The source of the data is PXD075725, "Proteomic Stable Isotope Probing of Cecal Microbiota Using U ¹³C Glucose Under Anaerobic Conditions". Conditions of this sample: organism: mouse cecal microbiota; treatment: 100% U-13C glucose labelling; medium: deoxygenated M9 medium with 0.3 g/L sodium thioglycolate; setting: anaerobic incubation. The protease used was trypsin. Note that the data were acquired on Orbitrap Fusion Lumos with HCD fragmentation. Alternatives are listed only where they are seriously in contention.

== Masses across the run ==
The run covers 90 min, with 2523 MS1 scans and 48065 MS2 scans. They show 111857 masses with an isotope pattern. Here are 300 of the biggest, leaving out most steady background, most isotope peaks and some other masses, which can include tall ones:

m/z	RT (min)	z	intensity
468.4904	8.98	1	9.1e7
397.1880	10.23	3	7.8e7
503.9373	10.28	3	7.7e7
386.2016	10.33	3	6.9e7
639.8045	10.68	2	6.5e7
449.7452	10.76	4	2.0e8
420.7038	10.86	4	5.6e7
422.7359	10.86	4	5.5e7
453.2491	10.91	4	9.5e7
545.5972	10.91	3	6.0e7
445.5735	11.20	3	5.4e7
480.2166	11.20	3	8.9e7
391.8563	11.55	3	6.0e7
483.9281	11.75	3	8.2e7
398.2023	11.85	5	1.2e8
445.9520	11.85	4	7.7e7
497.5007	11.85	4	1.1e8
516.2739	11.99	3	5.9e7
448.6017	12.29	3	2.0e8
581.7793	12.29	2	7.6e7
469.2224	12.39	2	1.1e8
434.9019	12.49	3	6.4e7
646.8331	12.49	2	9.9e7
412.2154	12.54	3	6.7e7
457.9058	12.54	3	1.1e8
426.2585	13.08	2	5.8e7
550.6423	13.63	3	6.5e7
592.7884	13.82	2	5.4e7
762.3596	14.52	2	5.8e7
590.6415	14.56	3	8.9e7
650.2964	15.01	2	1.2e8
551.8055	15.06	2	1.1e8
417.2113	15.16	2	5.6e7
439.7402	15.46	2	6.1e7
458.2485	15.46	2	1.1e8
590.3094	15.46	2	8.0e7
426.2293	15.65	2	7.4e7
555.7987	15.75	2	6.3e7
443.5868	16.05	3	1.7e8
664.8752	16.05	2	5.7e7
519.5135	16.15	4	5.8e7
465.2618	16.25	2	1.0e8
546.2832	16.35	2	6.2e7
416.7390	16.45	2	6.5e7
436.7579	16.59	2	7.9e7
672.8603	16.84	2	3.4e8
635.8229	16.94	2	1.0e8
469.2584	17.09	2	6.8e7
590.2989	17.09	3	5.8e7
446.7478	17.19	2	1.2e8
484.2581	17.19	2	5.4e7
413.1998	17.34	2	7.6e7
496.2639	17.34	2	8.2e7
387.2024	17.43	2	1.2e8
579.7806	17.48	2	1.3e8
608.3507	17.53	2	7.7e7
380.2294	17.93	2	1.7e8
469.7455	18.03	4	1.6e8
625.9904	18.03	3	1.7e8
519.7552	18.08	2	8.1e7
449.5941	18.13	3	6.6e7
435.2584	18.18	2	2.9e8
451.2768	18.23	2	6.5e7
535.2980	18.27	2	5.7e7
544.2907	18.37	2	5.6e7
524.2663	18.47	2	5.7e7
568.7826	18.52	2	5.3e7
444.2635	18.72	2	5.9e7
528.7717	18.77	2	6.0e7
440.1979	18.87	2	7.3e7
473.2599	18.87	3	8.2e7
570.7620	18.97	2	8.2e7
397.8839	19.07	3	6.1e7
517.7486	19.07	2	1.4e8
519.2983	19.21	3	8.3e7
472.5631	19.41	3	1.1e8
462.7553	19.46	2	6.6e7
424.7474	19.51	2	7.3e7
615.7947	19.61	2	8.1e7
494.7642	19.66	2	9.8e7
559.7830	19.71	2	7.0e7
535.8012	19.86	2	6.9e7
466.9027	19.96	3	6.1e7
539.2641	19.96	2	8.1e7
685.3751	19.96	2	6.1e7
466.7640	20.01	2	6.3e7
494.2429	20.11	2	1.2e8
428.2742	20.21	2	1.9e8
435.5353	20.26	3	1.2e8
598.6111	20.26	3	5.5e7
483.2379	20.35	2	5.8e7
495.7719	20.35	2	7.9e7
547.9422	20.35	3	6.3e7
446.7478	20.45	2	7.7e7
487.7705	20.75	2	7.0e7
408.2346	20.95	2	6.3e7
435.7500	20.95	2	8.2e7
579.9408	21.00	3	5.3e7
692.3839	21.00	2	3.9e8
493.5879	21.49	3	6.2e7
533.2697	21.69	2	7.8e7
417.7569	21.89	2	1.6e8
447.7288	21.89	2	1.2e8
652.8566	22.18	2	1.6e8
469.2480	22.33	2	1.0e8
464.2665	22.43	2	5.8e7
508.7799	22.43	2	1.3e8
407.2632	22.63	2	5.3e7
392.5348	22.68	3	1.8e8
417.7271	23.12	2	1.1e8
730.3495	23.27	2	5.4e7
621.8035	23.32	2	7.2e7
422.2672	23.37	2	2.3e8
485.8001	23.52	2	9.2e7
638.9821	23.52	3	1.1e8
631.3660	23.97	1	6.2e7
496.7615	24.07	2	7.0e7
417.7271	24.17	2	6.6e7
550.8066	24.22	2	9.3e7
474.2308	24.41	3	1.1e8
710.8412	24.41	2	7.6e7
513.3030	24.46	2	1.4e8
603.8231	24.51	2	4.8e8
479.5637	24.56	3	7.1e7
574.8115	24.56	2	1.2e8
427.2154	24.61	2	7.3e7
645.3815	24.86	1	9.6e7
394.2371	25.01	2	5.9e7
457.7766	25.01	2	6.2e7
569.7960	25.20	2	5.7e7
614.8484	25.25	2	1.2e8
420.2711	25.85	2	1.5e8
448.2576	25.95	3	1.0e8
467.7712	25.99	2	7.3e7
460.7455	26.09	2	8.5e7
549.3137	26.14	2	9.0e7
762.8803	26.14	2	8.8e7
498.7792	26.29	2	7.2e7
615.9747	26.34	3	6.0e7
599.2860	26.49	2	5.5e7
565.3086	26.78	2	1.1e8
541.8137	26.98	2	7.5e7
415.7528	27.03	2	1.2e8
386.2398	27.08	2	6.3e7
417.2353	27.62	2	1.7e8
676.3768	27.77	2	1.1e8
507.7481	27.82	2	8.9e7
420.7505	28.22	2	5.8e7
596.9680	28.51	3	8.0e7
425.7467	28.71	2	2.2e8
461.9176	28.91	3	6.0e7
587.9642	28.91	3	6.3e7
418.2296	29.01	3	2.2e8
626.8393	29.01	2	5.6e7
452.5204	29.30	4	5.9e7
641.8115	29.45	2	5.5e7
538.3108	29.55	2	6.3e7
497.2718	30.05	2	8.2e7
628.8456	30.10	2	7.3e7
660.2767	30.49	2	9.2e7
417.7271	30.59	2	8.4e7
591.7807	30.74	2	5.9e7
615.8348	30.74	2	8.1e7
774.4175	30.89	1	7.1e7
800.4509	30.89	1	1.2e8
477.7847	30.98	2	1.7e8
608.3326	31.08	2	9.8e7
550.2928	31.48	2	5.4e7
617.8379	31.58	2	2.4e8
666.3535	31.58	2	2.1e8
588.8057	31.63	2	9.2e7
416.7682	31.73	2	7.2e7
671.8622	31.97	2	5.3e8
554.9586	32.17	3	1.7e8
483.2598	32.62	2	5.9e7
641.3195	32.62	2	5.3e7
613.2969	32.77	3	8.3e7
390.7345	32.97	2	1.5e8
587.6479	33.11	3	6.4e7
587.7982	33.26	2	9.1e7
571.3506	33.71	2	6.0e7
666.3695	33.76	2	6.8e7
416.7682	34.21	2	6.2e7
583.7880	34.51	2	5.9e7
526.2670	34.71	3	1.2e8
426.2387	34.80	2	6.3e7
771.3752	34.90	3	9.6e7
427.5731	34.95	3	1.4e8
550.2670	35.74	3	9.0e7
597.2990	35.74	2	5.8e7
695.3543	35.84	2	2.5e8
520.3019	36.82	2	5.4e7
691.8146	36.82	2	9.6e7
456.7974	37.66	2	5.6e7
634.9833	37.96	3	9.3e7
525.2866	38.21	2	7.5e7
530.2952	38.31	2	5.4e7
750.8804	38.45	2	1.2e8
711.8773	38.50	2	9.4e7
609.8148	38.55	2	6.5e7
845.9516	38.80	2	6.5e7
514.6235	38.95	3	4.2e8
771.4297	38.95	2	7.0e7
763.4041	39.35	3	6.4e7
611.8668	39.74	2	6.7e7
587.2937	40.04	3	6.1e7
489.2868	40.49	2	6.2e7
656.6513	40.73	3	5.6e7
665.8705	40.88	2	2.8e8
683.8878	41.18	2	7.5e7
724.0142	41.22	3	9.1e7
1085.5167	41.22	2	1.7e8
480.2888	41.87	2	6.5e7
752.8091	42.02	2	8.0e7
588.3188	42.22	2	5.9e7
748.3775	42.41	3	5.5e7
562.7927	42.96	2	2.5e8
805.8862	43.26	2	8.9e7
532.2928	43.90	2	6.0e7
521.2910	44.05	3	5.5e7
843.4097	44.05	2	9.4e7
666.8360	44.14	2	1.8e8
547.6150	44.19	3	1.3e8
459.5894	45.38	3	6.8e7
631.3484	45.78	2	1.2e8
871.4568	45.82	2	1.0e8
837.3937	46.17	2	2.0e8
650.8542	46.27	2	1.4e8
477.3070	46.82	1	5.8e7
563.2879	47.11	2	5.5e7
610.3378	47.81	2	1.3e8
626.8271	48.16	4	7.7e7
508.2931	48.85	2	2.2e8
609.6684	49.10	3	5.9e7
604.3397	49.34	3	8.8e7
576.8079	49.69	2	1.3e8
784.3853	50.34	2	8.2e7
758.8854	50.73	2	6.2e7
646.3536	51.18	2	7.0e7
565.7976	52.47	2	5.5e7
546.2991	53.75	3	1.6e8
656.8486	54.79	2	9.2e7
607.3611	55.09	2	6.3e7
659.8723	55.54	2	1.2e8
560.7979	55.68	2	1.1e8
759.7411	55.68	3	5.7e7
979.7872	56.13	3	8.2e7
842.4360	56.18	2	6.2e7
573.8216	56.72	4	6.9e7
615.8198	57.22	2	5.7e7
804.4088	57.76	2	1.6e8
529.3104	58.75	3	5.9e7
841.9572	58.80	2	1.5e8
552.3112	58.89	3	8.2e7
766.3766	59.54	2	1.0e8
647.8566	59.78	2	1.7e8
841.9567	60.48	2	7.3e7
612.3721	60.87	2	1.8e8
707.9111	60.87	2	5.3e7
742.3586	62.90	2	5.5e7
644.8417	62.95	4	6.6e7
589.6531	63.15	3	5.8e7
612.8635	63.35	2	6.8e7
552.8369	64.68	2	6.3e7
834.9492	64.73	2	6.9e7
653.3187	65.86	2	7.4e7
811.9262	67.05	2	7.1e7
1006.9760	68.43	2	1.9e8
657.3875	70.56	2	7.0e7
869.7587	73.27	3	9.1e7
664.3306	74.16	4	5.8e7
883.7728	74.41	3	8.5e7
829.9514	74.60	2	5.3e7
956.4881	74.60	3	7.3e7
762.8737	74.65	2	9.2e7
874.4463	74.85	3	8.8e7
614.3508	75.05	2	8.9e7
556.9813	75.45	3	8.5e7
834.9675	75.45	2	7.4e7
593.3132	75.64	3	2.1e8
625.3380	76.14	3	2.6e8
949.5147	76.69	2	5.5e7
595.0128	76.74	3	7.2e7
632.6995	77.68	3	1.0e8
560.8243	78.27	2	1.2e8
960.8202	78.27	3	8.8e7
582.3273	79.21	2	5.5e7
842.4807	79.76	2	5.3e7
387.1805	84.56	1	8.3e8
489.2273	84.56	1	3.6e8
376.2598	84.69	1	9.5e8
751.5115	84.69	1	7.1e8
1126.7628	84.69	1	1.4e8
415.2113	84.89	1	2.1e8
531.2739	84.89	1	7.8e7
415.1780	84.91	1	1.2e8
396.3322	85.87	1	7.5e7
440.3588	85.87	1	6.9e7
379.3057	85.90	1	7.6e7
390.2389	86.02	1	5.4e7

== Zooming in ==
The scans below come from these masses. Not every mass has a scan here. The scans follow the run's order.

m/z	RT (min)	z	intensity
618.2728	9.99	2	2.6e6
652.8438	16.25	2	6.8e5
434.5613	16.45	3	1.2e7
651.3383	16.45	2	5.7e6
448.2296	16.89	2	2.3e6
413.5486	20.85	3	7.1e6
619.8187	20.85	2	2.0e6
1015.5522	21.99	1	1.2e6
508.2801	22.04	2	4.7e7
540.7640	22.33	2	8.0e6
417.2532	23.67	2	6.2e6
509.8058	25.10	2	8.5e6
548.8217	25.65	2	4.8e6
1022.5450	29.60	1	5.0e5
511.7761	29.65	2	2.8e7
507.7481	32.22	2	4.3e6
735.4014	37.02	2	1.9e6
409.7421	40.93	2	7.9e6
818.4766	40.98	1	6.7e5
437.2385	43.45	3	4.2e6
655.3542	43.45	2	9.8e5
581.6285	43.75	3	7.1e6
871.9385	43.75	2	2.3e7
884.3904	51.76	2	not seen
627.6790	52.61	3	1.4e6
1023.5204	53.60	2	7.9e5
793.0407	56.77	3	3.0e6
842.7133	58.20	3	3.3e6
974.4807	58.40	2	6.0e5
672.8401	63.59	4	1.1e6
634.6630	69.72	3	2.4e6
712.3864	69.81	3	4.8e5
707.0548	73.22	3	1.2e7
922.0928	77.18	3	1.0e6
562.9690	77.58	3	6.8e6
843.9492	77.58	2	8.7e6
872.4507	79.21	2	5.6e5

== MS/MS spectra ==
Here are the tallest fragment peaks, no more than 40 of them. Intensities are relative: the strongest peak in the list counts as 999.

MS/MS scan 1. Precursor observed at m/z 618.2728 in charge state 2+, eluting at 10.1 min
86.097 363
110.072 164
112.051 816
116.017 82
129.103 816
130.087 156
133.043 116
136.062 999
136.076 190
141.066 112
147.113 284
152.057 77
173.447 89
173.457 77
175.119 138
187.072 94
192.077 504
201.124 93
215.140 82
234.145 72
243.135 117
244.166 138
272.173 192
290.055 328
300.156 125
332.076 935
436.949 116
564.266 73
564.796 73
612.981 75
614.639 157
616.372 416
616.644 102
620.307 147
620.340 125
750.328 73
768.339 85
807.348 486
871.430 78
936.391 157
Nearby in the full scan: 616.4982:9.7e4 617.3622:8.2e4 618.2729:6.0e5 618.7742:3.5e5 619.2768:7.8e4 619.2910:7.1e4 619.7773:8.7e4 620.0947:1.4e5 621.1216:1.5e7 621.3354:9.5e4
Annotated peaks: {"86.097": "immonium L/I", "129.103": "y1-H2O", "130.087": "y1-NH3", "147.113": "y1", "187.072": "b2", "234.145": "y2", "300.156": "b3", "564.266": "y5", "750.328": "y7", "807.348": "y8", "936.391": "y9"}
ID: ADLEGGESNESK (secure, 98%)

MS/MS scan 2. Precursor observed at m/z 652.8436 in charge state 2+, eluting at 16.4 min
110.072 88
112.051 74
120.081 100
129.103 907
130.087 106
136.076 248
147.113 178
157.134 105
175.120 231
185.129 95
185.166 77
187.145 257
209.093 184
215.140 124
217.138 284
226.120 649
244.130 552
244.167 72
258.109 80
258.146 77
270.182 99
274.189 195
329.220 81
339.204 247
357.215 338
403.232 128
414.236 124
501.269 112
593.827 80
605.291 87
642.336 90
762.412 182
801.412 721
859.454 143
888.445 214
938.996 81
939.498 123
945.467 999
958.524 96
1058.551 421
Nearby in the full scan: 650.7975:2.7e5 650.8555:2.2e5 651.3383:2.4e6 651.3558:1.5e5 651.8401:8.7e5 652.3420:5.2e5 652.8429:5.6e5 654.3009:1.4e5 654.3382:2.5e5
Annotated peaks: {"175.120": "y1", "226.120": "b2-H2O", "244.130": "b2", "258.146": "internal IGS", "274.189": "y2", "329.220": "a3", "339.204": "b3-H2O", "357.215": "b3", "403.232": "y3", "414.236": "b4", "501.269": "b5", "593.827": "y11++", "605.291": "y5", "642.336": "precursor-H2O++", "801.412": "y7", "888.445": "y8", "945.467": "y9", "1058.551": "y10"}
ID: DKIGSPVSDEVR at M+3 (secure, 99%)

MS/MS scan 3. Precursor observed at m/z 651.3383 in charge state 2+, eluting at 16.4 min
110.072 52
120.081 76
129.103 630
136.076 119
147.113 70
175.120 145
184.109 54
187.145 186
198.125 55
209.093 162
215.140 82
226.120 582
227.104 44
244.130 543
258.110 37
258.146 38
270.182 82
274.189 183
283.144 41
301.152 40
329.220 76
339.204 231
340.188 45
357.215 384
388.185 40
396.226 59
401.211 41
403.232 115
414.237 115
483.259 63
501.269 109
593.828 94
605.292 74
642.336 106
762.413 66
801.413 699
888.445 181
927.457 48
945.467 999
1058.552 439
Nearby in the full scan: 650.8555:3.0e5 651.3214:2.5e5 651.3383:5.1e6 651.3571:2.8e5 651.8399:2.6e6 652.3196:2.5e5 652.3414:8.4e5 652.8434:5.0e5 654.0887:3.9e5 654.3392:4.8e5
Annotated peaks: {"175.120": "y1", "226.120": "b2-H2O", "227.104": "b2-NH3", "244.130": "b2", "258.146": "internal IGS", "274.189": "y2", "329.220": "a3", "339.204": "b3-H2O", "340.188": "b3-NH3", "357.215": "b3", "396.226": "b4-H2O", "401.211": "y7++", "403.232": "y3", "414.237": "b4", "483.259": "b5-H2O", "501.269": "b5", "593.828": "y11++", "605.292": "y5", "642.336": "precursor-H2O++", "801.413": "y7", "888.445": "y8", "927.457": "y9-H2O", "945.467": "y9", "1058.552": "y10"}
ID: DKIGSPVSDEVR (secure, 99%)

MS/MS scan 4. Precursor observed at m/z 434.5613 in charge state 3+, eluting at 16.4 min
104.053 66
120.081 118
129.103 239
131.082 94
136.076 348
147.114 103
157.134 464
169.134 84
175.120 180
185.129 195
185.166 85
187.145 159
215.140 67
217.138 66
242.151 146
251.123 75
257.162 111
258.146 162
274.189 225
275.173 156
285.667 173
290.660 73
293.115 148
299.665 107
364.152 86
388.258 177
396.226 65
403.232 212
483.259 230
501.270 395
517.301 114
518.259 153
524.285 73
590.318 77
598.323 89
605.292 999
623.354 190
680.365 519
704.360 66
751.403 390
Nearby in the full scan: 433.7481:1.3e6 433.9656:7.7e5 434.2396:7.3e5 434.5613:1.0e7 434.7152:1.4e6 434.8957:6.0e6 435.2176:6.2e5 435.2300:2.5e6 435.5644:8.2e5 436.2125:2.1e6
The same neutral mass as scan 3, in a different charge state and at about the same time. The peaks in common include that scan's b5, y1, y2, y3 and y5.
Annotated peaks: {"175.120": "y1", "251.123": "y4-NH3++", "257.162": "y2-NH3", "258.146": "internal IGS", "274.189": "y2", "290.660": "b6-H2O++", "299.665": "b6++", "396.226": "b4-H2O", "403.232": "y3", "483.259": "b5-H2O", "501.270": "b5", "518.259": "y4", "598.323": "b6", "605.292": "y5", "680.365": "b7-NH3", "704.360": "y6"}
ID: DKIGSPVSDEVR (secure, 99%)

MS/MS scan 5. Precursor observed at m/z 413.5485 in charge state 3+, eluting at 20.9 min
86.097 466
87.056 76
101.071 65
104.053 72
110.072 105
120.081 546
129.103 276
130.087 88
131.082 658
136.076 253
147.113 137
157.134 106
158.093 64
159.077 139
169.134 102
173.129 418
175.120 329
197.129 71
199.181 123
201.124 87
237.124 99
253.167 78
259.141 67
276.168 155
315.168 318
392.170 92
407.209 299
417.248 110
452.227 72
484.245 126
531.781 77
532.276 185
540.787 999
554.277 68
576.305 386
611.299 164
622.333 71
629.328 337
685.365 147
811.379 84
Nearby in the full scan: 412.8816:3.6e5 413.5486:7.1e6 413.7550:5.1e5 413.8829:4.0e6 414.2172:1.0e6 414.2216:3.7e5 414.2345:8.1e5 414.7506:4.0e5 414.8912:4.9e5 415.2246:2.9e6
Annotated peaks: {"86.097": "immonium L/I", "104.053": "immonium M", "120.081": "immonium F", "131.082": "a2", "158.093": "y1-NH3", "159.077": "b2", "175.120": "y1", "259.141": "y2-NH3", "276.168": "y2", "407.209": "y3", "484.245": "y8++", "531.781": "y9-H2O++", "532.276": "y9-NH3++", "540.787": "y9++", "554.277": "y4", "576.305": "y10++", "611.299": "y5", "685.365": "b7", "811.379": "y7"}
ID: SALRAEGFMTR (secure, 99%)

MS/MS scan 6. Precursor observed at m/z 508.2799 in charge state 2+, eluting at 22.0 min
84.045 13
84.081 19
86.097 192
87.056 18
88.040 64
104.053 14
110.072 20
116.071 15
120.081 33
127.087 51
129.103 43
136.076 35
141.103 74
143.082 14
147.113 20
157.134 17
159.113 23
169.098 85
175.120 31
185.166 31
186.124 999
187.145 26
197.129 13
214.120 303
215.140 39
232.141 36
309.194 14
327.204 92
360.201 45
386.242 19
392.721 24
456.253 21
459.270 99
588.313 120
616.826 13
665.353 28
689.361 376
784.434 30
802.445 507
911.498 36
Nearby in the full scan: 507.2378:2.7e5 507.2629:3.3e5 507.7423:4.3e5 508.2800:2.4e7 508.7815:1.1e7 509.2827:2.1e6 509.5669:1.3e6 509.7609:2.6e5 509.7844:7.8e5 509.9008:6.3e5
Annotated peaks: {"84.045": "immonium E-H2O", "86.097": "immonium L/I", "87.056": "a1", "175.120": "y1", "186.124": "a2", "187.145": "internal LT-CO", "197.129": "internal LT-H2O", "214.120": "b2", "215.140": "internal LT", "232.141": "y2", "309.194": "b3-H2O", "327.204": "b3", "360.201": "y3", "392.721": "y7-H2O++", "459.270": "y4", "588.313": "y5", "689.361": "y6", "802.445": "y7"}
ID: NVLTEVQGR (secure, 99%)

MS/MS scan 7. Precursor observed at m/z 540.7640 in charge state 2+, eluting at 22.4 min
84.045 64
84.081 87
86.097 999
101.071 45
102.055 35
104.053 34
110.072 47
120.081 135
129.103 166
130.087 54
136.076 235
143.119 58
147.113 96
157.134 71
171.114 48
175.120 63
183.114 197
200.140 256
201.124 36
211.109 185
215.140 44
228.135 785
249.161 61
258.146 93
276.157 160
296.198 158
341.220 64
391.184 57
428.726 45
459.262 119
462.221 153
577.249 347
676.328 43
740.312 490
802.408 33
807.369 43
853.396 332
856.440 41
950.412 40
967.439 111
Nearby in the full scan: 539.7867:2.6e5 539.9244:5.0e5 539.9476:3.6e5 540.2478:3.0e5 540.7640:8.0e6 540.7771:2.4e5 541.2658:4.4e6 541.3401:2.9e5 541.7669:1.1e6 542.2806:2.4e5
Annotated peaks: {"84.045": "immonium E-H2O", "84.081": "immonium K-NH3", "86.097": "immonium L/I", "102.055": "immonium E", "129.103": "y1-H2O", "130.087": "y1-NH3", "136.076": "immonium Y", "147.113": "y1", "200.140": "a2", "211.109": "b2-NH3", "228.135": "b2", "258.146": "y2-H2O", "276.157": "y2", "341.220": "b3", "391.184": "y3", "462.221": "y4", "577.249": "y5", "740.312": "y6", "853.396": "y7", "950.412": "y8-NH3", "967.439": "y8"}
ID: LNIYDADEK (secure, 99%)

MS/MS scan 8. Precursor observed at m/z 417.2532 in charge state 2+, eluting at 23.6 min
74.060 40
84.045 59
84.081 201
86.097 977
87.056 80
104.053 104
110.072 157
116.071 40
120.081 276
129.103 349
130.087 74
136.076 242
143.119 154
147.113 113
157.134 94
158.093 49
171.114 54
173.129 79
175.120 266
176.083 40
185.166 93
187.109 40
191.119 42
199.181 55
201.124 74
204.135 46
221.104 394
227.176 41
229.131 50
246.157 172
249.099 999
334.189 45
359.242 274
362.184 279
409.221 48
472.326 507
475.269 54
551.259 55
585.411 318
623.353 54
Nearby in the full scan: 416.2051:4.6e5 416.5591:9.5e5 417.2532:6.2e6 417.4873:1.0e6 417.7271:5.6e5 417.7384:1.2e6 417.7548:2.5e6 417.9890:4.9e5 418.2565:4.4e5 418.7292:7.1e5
Annotated peaks: {"84.045": "a1", "86.097": "immonium L/I", "110.072": "immonium H", "158.093": "y1-NH3", "175.120": "y1", "199.181": "internal LI-CO", "221.104": "a2", "227.176": "internal LI", "229.131": "y2-NH3", "246.157": "y2", "249.099": "b2", "334.189": "a3", "359.242": "y3", "362.184": "b3", "472.326": "y4", "475.269": "b4", "585.411": "y5"}
ID: (pyro)-QHLILAR (secure, 99%)

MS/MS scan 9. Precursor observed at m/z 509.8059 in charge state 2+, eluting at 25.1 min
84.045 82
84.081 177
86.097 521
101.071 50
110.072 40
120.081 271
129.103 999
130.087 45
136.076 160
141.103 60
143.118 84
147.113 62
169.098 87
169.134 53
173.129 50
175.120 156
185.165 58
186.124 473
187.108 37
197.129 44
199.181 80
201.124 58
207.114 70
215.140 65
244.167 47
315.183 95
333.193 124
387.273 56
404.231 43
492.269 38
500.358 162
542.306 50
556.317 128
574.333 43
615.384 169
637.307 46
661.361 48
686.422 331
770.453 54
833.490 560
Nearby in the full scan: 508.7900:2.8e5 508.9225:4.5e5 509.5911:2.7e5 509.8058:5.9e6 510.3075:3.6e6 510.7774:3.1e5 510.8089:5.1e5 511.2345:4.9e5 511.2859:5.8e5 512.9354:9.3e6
Annotated peaks: {"84.081": "immonium K-NH3", "86.097": "immonium L/I", "120.081": "immonium F", "169.098": "b2-NH3", "175.120": "y1", "186.124": "b2", "315.183": "b3-H2O", "333.193": "b3", "387.273": "y3", "404.231": "b4", "500.358": "y4", "615.384": "y5", "686.422": "y6", "833.490": "y7"}
ID: GKFADIIVR (secure, 99%)

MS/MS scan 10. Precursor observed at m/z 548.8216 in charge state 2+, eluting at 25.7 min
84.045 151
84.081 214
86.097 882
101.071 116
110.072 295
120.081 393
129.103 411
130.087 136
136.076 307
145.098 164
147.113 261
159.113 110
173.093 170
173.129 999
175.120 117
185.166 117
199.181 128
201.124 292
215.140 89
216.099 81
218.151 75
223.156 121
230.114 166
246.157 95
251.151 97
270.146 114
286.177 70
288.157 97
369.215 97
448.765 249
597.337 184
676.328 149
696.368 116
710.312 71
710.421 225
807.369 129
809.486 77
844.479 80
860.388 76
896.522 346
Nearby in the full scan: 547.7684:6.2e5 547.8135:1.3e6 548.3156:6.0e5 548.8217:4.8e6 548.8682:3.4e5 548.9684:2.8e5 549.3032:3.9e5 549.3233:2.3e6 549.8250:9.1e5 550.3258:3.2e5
Annotated peaks: {"84.045": "immonium E-H2O", "84.081": "immonium K-NH3", "86.097": "immonium L/I", "110.072": "immonium H", "129.103": "y1-H2O", "130.087": "y1-NH3", "147.113": "y1", "173.129": "a2", "201.124": "b2", "218.151": "y2", "223.156": "internal IH-CO", "251.151": "internal IH", "270.146": "b3-H2O", "288.157": "b3", "369.215": "b4-H2O", "448.765": "y8++", "597.337": "y5", "710.421": "y6", "809.486": "y7", "896.522": "y8"}
ID: SLSVIHELAK (secure, 99%)

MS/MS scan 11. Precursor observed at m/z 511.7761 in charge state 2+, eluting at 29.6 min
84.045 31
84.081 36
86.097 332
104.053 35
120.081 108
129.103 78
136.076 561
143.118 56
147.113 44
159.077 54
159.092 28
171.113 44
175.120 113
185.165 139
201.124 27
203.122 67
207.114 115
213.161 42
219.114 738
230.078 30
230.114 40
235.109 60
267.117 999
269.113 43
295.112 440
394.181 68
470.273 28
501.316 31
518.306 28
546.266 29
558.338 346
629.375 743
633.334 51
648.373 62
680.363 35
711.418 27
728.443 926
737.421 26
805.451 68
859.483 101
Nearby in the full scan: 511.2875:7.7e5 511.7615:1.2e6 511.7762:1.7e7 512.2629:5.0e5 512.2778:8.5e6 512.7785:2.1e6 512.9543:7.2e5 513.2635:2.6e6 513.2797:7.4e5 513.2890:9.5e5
Annotated peaks: {"86.097": "immonium L/I", "104.053": "immonium M", "136.076": "immonium Y", "143.118": "internal VA-CO", "171.113": "internal VA", "175.120": "y1", "185.165": "internal VL-CO", "213.161": "internal VL", "267.117": "a2", "295.112": "b2", "394.181": "b3", "501.316": "y4", "558.338": "y5", "629.375": "y6", "711.418": "y7-NH3", "728.443": "y7", "859.483": "y8"}
ID: YMVAGNVLR (secure, 99%)

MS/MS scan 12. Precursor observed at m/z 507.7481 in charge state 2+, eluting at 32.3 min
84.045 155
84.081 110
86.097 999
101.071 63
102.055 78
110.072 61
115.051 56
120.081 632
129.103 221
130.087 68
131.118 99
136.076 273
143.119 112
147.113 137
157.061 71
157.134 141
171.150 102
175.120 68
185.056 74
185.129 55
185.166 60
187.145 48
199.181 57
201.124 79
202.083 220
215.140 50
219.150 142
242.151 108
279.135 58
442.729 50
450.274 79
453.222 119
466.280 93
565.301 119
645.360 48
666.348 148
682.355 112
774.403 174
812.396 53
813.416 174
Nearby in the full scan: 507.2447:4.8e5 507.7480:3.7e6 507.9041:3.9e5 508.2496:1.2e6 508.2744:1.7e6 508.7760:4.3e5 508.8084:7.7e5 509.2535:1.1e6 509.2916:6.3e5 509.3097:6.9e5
Annotated peaks: {"84.081": "immonium K-NH3", "120.081": "immonium F", "129.103": "y1-H2O", "130.087": "y1-NH3", "147.113": "y1", "185.056": "b2-NH3", "202.083": "b2", "450.274": "y4", "565.301": "y5", "666.348": "y6", "813.416": "y7"}
ID: SNFTDFGVK (secure, 99%)

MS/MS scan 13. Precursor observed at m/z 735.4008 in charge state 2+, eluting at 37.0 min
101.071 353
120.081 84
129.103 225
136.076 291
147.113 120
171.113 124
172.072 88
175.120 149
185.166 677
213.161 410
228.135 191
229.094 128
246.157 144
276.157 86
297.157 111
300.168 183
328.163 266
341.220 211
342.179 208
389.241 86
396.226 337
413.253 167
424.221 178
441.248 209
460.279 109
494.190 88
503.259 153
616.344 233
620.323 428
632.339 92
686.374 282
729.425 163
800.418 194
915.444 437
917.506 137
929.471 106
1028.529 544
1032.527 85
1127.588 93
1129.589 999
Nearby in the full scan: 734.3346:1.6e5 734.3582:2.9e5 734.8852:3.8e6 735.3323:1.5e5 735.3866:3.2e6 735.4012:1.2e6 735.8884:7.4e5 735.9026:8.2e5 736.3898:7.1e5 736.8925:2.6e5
Annotated peaks: {"101.071": "immonium Q", "175.120": "y1", "185.166": "a2", "213.161": "b2", "228.135": "internal VQ", "246.157": "y2", "341.220": "b3", "503.259": "y4", "616.344": "y5", "620.323": "y11-H2O++", "729.425": "y6", "917.506": "y8", "1032.527": "y9", "1129.589": "y10"}
ID: LVQPDSTIINE(me)AR (probable, 90%)

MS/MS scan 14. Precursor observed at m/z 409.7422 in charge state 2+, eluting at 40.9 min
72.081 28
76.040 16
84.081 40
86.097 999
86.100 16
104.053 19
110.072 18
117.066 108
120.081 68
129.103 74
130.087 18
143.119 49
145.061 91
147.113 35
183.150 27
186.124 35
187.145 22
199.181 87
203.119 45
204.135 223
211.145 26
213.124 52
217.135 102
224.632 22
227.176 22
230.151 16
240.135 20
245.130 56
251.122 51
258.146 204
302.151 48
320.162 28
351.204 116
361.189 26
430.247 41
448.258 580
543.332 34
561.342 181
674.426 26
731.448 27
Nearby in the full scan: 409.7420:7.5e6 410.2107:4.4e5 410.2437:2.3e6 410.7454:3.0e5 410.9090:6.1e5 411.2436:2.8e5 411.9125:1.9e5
Annotated peaks: {"84.081": "immonium K-NH3", "86.097": "immonium L/I", "117.066": "a2", "120.081": "immonium F", "129.103": "y1-H2O", "130.087": "y1-NH3", "145.061": "b2", "147.113": "y1", "183.150": "internal LP-CO", "186.124": "y2-H2O", "199.181": "internal LL-CO", "204.135": "y2", "211.145": "internal LP", "217.135": "internal PF-CO", "224.632": "y4++", "227.176": "internal LL", "230.151": "a3", "240.135": "b3-H2O", "245.130": "internal PF", "258.146": "b3", "302.151": "internal PFG", "351.204": "y3", "430.247": "y4-H2O", "448.258": "y4", "561.342": "y5", "674.426": "y6", "731.448": "y7"}
ID: SGLLPFGK (secure, 99%)

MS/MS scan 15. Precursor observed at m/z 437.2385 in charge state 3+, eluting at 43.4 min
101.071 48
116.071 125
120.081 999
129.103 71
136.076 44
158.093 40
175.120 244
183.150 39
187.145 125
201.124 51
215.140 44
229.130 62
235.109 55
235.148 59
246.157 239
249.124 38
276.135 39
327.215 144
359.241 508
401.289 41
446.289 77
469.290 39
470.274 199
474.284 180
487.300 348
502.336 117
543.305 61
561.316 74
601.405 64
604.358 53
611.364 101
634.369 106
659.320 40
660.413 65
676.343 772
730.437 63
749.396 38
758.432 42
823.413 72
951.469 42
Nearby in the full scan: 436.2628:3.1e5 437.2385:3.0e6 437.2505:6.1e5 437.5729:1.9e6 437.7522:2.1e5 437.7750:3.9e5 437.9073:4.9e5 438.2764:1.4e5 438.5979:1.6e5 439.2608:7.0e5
Annotated peaks: {"101.071": "immonium Q", "120.081": "immonium F", "158.093": "y1-NH3", "175.120": "y1", "229.130": "y2-NH3", "235.109": "internal FS", "246.157": "y2", "276.135": "internal FQ", "327.215": "b3", "359.241": "y3", "446.289": "a4", "469.290": "y4-H2O", "470.274": "y4-NH3", "474.284": "b4", "487.300": "y4", "543.305": "b5-H2O", "561.316": "b5", "634.369": "y5", "659.320": "b6-NH3", "676.343": "b6", "749.396": "y6", "823.413": "b7", "951.469": "b8"}
ID: RLGFSDFQIAR (secure, 99%)

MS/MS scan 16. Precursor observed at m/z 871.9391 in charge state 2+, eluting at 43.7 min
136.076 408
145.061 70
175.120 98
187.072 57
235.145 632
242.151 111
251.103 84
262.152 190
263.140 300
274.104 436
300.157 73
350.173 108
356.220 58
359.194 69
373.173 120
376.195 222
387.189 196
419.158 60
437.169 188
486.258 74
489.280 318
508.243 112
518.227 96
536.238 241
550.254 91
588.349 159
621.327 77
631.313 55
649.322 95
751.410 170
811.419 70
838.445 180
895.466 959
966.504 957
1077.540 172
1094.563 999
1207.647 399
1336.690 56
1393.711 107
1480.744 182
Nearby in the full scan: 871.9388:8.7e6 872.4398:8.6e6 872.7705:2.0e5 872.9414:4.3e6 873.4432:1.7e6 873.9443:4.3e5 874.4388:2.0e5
Annotated peaks: {"136.076": "immonium Y", "145.061": "internal SG", "175.120": "y1", "187.072": "internal GE", "235.145": "a2", "242.151": "internal IQ", "251.103": "internal YS", "262.152": "y2", "263.140": "b2", "274.104": "internal SGE", "300.157": "internal GEI", "350.173": "b3", "376.195": "y3", "387.189": "internal SGEI", "437.169": "internal YSGE", "489.280": "y4", "508.243": "a5", "518.227": "b5-H2O", "536.238": "b5", "588.349": "y5", "621.327": "a6", "631.313": "b6-H2O", "649.322": "b6", "751.410": "y6", "838.445": "y7", "895.466": "y8", "966.504": "y9", "1077.540": "y10-NH3", "1094.563": "y10", "1207.647": "y11", "1336.690": "y12", "1393.711": "y13", "1480.744": "y14"}
ID: VYSGEIQAGSYVLNSR (secure, 99%)

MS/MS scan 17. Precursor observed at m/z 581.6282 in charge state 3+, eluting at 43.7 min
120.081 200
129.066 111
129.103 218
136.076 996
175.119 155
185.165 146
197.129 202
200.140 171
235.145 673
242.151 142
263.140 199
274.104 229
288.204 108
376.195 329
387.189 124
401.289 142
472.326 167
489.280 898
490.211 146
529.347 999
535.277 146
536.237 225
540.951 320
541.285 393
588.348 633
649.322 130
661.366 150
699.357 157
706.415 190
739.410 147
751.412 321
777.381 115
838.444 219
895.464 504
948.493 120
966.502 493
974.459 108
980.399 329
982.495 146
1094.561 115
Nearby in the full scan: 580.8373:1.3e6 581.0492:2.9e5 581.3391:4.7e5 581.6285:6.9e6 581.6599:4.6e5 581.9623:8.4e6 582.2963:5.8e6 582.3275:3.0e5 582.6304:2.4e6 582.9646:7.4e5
The same neutral mass as scan 16, at another charge and at about the same time. Shared peaks include that scan's y3, y4, y5, y6, y7, y8, y9 and y10.
Annotated peaks: {"129.066": "internal AG", "136.076": "immonium Y", "175.119": "y1", "235.145": "a2", "242.151": "internal IQ", "263.140": "b2", "274.104": "internal SGE", "376.195": "y3", "387.189": "internal SGEI", "489.280": "y4", "536.237": "b5", "588.348": "y5", "649.322": "b6", "751.412": "y6", "777.381": "b7", "838.444": "y7", "895.464": "y8", "948.493": "y9-H2O", "966.502": "y9", "974.459": "b10-H2O", "1094.561": "y10"}
ID: VYSGEIQAGSYVLNSR (secure, 99%)

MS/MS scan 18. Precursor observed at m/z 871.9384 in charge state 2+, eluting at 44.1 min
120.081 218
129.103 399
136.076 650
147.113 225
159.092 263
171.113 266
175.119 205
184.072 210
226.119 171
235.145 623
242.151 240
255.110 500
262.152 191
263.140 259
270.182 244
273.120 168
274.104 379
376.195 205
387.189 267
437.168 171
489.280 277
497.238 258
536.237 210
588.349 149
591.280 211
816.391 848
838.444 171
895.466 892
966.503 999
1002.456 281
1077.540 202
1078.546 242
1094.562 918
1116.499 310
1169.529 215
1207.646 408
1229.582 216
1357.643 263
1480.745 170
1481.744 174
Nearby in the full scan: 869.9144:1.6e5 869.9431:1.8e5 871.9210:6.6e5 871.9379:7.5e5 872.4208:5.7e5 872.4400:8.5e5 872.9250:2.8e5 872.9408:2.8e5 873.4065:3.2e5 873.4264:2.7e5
The same neutral mass as scan 17, at another charge and at about the same time. The peaks in common include that scan's y1, y3, y4, y5, y7, y8, y9 and y10.
Annotated peaks: {"136.076": "immonium Y", "175.119": "y1", "235.145": "a2", "242.151": "internal IQ", "262.152": "y2", "263.140": "b2", "274.104": "internal SGE", "376.195": "y3", "387.189": "internal SGEI", "437.168": "internal YSGE", "489.280": "y4", "536.237": "b5", "588.349": "y5", "838.444": "y7", "895.466": "y8", "966.503": "y9", "1077.540": "y10-NH3", "1078.546": "y10-NH3 iso1", "1094.562": "y10", "1207.646": "y11", "1480.745": "y14", "1481.744": "b14"}
ID: VYSGEIQAGSYVLNSR (secure, 99%)

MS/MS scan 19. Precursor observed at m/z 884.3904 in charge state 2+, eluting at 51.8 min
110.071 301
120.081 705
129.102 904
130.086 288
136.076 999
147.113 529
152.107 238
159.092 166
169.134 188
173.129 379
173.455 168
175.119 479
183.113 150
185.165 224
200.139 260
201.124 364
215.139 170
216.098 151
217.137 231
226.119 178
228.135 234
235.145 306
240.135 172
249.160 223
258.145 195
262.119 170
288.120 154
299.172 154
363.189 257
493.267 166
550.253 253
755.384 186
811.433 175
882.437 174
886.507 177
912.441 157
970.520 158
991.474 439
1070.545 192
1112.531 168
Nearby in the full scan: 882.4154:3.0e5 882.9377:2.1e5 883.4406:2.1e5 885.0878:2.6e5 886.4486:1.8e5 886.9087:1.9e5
Annotated peaks: no assignments
ID: unknown

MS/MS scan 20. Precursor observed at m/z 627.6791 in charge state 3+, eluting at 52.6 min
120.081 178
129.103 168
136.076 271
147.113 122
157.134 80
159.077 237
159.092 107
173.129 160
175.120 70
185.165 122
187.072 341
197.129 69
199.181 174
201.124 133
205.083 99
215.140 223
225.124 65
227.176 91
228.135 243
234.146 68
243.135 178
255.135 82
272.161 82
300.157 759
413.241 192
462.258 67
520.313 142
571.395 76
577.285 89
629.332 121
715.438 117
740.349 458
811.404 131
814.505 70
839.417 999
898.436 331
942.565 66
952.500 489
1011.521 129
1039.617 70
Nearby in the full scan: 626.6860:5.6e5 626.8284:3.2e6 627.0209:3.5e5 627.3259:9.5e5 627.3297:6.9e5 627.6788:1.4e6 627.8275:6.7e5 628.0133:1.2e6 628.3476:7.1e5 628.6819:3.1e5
Annotated peaks: {"129.103": "y1-H2O", "147.113": "y1", "159.092": "immonium W", "520.313": "y10++", "715.438": "y6", "814.505": "y7", "942.565": "y9", "1039.617": "y10"}
ID: WLKNQGDPGAVVNILEK (probable, 90%)
Further peaks fit a co-eluting peptide: DALIVYDDLSK (2+, m/z 626.33): b2 187.072, y2 234.146, b3 300.157, b4 413.241, y4 462.258, y5 577.285, y6 740.349, y7 839.417, y8 952.500

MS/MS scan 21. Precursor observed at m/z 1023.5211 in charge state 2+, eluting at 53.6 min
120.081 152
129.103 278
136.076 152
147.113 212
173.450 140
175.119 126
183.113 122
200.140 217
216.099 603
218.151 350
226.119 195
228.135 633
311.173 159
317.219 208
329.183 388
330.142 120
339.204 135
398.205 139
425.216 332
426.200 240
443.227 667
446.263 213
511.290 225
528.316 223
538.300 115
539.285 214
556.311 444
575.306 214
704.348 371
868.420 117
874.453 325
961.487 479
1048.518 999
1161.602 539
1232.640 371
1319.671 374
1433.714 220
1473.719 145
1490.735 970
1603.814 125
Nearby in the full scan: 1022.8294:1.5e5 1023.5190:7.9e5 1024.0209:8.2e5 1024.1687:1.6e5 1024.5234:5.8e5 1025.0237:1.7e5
Annotated peaks: {"129.103": "y1-H2O", "147.113": "y1", "200.140": "a2", "216.099": "internal NT", "218.151": "y2", "228.135": "b2", "311.173": "b3-H2O", "317.219": "y3", "329.183": "b3", "330.142": "internal NTN", "425.216": "b4-H2O", "426.200": "b4-NH3", "443.227": "b4", "446.263": "y4", "528.316": "a5", "538.300": "b5-H2O", "539.285": "b5-NH3", "556.311": "b5", "575.306": "y5", "704.348": "y6", "868.420": "b9-NH3", "874.453": "y8", "961.487": "y9", "1048.518": "y10", "1161.602": "y11", "1232.640": "y12", "1319.671": "y13", "1433.714": "y14", "1473.719": "y15-NH3", "1490.735": "y15", "1603.814": "y16"}
ID: LNTNIGNSALSSGIEEEVAK (secure, 99%)

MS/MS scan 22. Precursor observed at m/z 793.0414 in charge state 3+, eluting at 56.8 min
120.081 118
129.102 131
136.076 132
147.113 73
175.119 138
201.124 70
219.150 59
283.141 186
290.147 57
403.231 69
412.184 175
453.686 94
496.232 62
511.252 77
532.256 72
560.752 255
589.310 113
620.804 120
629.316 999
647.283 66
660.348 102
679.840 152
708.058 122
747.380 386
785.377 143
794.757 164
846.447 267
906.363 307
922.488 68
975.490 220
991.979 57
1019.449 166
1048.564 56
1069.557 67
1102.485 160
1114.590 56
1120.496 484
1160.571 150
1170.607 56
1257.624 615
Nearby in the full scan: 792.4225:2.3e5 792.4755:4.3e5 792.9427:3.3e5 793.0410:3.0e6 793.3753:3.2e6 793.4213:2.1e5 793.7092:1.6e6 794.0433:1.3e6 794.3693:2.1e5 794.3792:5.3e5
Annotated peaks: {"175.119": "y1", "283.141": "internal PGQ", "290.147": "y2", "403.231": "y3", "412.184": "internal PGQE", "453.686": "b9++", "511.252": "internal PGQEV", "532.256": "b5", "560.752": "b11++", "589.310": "y4", "620.804": "y11-NH3++", "629.316": "y11++", "647.283": "b6", "660.348": "y5", "679.840": "y12++", "747.380": "y6", "785.377": "y14-NH3++", "846.447": "y7", "906.363": "b9", "975.490": "y8", "1019.449": "b10", "1102.485": "b11-H2O", "1120.496": "b11", "1160.571": "y10", "1257.624": "y11"}
ID: SGC(cam)KVDGSDITPGQEVSAWIDR (secure, 99%)

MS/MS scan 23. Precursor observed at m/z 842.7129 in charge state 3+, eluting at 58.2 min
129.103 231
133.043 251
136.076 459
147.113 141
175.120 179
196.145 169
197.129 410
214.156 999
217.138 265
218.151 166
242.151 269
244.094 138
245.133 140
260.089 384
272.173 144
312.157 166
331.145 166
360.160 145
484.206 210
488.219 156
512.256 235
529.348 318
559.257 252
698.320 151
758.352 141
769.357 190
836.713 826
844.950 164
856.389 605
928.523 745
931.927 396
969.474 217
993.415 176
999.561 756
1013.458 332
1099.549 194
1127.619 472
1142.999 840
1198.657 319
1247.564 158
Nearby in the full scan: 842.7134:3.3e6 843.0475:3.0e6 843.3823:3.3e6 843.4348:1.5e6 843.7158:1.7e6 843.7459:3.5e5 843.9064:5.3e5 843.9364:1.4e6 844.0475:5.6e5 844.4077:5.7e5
Annotated peaks: {"129.103": "y1-H2O", "136.076": "immonium Y", "147.113": "y1", "214.156": "a2", "218.151": "y2", "242.151": "b2", "260.089": "internal SGD", "312.157": "b3-NH3", "484.206": "b5-NH3", "512.256": "y4", "698.320": "y6", "769.357": "y7", "836.713": "precursor-H2O+++", "856.389": "y8", "931.927": "y17++", "969.474": "y9", "1013.458": "y18++", "1142.999": "y21++", "1247.564": "y11"}
ID: QISGDYGGQNMKDYLSAADYMAK (secure, 99%)

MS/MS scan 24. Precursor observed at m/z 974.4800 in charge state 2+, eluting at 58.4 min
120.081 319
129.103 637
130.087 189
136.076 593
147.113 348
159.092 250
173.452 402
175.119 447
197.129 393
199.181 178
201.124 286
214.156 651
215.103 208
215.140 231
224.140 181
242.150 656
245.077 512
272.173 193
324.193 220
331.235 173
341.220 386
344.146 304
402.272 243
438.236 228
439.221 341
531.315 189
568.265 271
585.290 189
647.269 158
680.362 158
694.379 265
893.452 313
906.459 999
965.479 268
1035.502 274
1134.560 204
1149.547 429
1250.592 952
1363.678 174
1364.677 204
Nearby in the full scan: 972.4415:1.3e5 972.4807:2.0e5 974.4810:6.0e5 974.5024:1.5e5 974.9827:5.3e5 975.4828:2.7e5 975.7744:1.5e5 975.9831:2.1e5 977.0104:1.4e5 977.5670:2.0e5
Annotated peaks: {"129.103": "y1-H2O", "130.087": "y1-NH3", "136.076": "immonium Y", "147.113": "y1", "197.129": "internal IT-H2O", "214.156": "a2", "215.103": "internal VD", "215.140": "internal IT", "224.140": "b2-H2O", "242.150": "b2", "245.077": "internal DE", "324.193": "b3-NH3", "331.235": "y3", "341.220": "b3", "344.146": "internal VDE", "402.272": "y4", "438.236": "b4-H2O", "439.221": "b4-NH3", "531.315": "y5", "568.265": "b5-NH3", "585.290": "b5", "647.269": "internal PDYEAA", "680.362": "b6-H2O", "694.379": "y6", "906.459": "y8", "965.479": "precursor-H2O++", "1035.502": "y9", "1149.547": "y10", "1250.592": "y11", "1363.678": "y12", "1364.677": "y12 iso1"}
ID: QLVDEITNEPDYEAALK (secure, 99%)

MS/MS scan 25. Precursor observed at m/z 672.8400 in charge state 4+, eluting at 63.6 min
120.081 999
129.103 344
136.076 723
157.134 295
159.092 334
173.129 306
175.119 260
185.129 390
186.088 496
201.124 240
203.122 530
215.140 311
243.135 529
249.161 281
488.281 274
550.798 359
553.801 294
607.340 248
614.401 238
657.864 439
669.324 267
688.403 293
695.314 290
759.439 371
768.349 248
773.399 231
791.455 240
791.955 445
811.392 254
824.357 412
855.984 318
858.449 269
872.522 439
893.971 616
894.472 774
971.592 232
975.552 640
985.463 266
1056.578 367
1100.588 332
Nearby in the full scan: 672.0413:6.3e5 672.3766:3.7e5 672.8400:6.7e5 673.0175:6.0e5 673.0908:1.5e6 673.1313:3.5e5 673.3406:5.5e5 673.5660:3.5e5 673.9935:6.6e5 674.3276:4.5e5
Annotated peaks: {"120.081": "immonium F", "136.076": "immonium Y", "175.119": "y1", "550.798": "y9++", "607.340": "y10++", "614.401": "y5", "657.864": "y11++", "669.324": "b6", "985.463": "b9", "1100.588": "y9"}
ID: MMVHAVTSQFNQTIYDAHVNLLR (probable, 90%)

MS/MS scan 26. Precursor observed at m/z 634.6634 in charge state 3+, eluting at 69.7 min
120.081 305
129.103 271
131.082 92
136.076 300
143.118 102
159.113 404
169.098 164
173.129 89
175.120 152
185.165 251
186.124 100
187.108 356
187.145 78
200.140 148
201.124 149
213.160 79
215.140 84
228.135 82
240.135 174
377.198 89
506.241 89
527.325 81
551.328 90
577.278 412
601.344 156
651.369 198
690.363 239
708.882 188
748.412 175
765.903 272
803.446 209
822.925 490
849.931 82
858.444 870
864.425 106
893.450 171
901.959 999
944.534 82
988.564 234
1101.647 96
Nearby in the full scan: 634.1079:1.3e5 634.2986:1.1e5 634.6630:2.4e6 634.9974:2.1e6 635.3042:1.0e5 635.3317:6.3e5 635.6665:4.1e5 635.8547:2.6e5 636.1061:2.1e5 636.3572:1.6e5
Annotated peaks: {"159.113": "a2", "169.098": "b2-H2O", "175.120": "y1", "186.124": "internal GK", "187.108": "b2", "240.135": "b3-H2O", "377.198": "y3", "506.241": "y4", "551.328": "y10++", "577.278": "y5", "651.369": "y12++", "690.363": "y6", "708.882": "y13++", "765.903": "y14++", "803.446": "y7", "822.925": "y15++", "849.931": "y16-NH3++", "858.444": "y16++", "893.450": "y17-NH3++", "901.959": "y17++", "988.564": "y9", "1101.647": "y10"}
ID: VSANNDAEIGKLIAEAMR (secure, 99%)

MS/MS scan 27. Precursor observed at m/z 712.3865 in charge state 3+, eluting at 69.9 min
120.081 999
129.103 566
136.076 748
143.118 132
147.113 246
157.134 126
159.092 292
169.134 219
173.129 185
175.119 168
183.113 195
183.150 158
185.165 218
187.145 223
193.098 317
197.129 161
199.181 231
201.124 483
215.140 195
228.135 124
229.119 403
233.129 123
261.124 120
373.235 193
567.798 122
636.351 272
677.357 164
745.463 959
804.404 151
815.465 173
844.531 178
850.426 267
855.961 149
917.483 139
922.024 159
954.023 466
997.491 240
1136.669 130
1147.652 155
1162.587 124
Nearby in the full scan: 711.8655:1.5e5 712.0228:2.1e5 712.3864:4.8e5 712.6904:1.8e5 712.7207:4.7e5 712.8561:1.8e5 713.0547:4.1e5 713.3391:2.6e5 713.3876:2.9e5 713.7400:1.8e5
Annotated peaks: {"120.081": "immonium F", "129.103": "y1-H2O", "136.076": "immonium Y", "147.113": "y1", "169.134": "internal PV-CO", "197.129": "internal PV", "201.124": "a2", "229.119": "b2", "373.235": "y6++", "636.351": "y16+++", "745.463": "y6", "844.531": "y7", "855.961": "y14++", "922.024": "y16-CH4SO++", "954.023": "y16++"}
ID: IDPVM(ox)YEGKEIVPIQFLK (probable, 90%)

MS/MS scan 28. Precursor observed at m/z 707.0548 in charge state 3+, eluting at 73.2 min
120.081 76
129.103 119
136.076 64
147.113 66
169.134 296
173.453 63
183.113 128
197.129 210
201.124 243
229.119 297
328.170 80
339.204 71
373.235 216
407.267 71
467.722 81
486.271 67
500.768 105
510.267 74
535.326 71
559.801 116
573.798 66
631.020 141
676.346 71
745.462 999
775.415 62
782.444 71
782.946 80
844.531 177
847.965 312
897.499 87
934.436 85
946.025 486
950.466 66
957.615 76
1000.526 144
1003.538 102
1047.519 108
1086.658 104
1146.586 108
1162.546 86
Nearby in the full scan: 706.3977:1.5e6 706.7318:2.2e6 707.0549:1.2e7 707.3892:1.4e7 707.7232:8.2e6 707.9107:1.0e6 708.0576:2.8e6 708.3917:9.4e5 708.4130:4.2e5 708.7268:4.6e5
Relative to scan 27, this peptide measures about 16.00 Da lighter. Shared peaks include scan 27's b2, y1, y6, y6++ and y7. Shifted by that mass, divided by the ion's charge: scan 27's y14++ to 847.965, y16++ to 946.025, y16+++ to 631.020.
Annotated peaks: {"120.081": "immonium F", "129.103": "y1-H2O", "136.076": "immonium Y", "147.113": "y1", "169.134": "internal PV-CO", "197.129": "internal PV", "201.124": "a2", "229.119": "b2", "328.170": "internal PVM", "339.204": "internal PIQ", "373.235": "y6++", "407.267": "y3", "486.271": "internal PIQF", "535.326": "y4", "631.020": "y16+++", "745.462": "y6", "782.444": "y13++", "782.946": "y13++ iso1", "844.531": "y7", "847.965": "y14++", "897.499": "y15++", "946.025": "y16++", "957.615": "y8", "1003.538": "y17++", "1086.658": "y9", "1162.546": "b10"}
ID: IDPVMYEGKEIVPIQFLK (secure, 99%)

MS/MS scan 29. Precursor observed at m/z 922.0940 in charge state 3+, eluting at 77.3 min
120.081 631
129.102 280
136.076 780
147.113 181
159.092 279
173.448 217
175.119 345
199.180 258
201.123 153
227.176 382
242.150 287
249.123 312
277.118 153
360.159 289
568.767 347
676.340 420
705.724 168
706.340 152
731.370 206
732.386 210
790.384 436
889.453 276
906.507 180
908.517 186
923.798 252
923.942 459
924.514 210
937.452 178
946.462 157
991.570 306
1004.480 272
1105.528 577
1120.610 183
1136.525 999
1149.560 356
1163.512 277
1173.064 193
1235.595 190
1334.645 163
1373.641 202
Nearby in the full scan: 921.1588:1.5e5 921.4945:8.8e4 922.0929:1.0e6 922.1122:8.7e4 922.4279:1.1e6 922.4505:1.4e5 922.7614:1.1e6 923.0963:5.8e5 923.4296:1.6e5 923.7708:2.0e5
Annotated peaks: {"120.081": "immonium F", "136.076": "immonium Y", "175.119": "y1", "676.340": "y6", "732.386": "b6", "790.384": "y7", "889.453": "y8", "1004.480": "y9", "1105.528": "y10"}
ID: QRYGNLFDMYEEITDVNPGEFAR (probable, 90%)

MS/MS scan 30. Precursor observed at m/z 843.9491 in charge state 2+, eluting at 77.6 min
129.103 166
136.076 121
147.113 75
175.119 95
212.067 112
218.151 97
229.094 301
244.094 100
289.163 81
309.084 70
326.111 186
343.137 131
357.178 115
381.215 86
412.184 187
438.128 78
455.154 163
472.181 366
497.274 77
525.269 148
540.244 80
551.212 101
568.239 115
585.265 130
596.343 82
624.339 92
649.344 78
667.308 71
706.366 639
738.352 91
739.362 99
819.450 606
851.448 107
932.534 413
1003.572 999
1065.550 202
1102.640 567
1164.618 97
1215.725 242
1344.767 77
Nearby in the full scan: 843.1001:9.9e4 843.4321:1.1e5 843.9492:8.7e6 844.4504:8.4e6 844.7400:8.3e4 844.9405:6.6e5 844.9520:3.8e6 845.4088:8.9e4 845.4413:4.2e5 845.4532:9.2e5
Annotated peaks: {"175.119": "y1", "212.067": "b2-NH3", "229.094": "b2", "244.094": "internal NE", "289.163": "y2", "326.111": "b3-NH3", "343.137": "b3", "357.178": "internal NEL", "455.154": "b4-NH3", "472.181": "b4", "568.239": "b5-NH3", "585.265": "b5", "649.344": "y5", "667.308": "b6-NH3", "706.366": "y6", "819.450": "y7", "932.534": "y8", "1003.572": "y9", "1102.640": "y10", "1215.725": "y11", "1344.767": "y12"}
ID: NNNELVAILGNFVNR (secure, 99%)

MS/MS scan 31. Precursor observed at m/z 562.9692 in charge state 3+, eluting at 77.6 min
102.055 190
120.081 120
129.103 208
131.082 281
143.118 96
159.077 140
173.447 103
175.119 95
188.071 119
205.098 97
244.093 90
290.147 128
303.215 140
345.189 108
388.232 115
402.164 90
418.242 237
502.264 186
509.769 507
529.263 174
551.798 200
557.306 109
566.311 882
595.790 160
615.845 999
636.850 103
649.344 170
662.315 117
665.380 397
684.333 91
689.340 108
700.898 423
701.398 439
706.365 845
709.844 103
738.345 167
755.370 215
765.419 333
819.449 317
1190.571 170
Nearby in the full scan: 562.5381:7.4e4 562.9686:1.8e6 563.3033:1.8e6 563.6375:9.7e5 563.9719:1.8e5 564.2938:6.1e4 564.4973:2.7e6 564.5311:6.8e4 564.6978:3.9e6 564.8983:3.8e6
The same neutral mass as scan 30, in a different charge state and at about the same time. The peaks in common include scan 30's y1, y5, y6 and y7.
Annotated peaks: {"102.055": "immonium E", "120.081": "immonium F", "175.119": "y1", "388.232": "y3", "649.344": "y5", "684.333": "b6", "689.340": "y6-NH3", "706.365": "y6", "738.345": "b7-NH3", "755.370": "b7", "819.449": "y7"}
ID: NNNELVAILGNFVNR (secure, 99%)

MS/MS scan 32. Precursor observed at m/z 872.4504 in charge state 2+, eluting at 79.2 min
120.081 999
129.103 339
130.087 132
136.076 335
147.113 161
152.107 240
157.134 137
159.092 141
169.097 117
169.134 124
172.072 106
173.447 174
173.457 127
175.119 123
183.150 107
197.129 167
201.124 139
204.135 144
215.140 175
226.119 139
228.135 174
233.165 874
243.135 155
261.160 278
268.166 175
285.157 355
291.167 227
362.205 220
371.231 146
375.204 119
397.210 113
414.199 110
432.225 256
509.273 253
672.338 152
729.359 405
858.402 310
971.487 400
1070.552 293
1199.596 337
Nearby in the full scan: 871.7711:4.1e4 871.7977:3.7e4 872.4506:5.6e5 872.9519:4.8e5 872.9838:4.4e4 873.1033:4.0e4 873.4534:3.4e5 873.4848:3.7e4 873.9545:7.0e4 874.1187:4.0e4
Annotated peaks: {"120.081": "immonium F", "129.103": "y1-H2O", "130.087": "y1-NH3", "136.076": "immonium Y", "147.113": "y1", "172.072": "internal NG", "204.135": "y2", "215.140": "internal LE-CO", "228.135": "internal IN", "233.165": "a2", "243.135": "internal LE", "261.160": "b2", "285.157": "internal ING", "291.167": "y3", "362.205": "y4", "375.204": "b3", "414.199": "internal NGLE", "432.225": "b4", "509.273": "y5", "672.338": "y6", "729.359": "y7", "858.402": "y8", "971.487": "y9", "1070.552": "y10", "1199.596": "y11"}
ID: FINGLEVIEGYFASGK (secure, 99%)

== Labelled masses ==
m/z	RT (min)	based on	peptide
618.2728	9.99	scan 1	ADLEGGESNESK
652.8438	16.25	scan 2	DKIGSPVSDEVR at M+3
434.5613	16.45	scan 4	DKIGSPVSDEVR
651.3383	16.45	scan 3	DKIGSPVSDEVR
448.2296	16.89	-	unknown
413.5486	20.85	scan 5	SALRAEGFMTR
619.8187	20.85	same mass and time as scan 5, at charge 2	SALRAEGFMTR
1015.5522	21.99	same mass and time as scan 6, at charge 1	NVLTEVQGR
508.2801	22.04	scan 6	NVLTEVQGR
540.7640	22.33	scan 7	LNIYDADEK
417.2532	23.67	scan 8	(pyro)-QHLILAR
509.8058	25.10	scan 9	GKFADIIVR
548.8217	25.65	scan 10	SLSVIHELAK
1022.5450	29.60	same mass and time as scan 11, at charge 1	YMVAGNVLR
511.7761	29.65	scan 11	YMVAGNVLR
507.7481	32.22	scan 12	SNFTDFGVK
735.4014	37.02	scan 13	LVQPDSTIINE(me)AR
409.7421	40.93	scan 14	SGLLPFGK
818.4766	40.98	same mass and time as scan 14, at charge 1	SGLLPFGK
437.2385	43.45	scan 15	RLGFSDFQIAR
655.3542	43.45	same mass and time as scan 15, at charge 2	RLGFSDFQIAR
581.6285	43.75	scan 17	VYSGEIQAGSYVLNSR
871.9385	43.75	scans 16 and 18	VYSGEIQAGSYVLNSR
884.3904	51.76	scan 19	unknown
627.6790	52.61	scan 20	WLKNQGDPGAVVNILEK
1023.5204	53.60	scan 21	LNTNIGNSALSSGIEEEVAK
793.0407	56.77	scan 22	SGC(cam)KVDGSDITPGQEVSAWIDR
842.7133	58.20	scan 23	QISGDYGGQNMKDYLSAADYMAK
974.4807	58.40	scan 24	QLVDEITNEPDYEAALK
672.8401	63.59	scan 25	MMVHAVTSQFNQTIYDAHVNLLR
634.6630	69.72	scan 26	VSANNDAEIGKLIAEAMR
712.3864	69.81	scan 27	IDPVM(ox)YEGKEIVPIQFLK
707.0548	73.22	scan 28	IDPVMYEGKEIVPIQFLK
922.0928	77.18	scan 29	QRYGNLFDMYEEITDVNPGEFAR
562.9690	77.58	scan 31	NNNELVAILGNFVNR
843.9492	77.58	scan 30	NNNELVAILGNFVNR
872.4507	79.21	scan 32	FINGLEVIEGYFASGK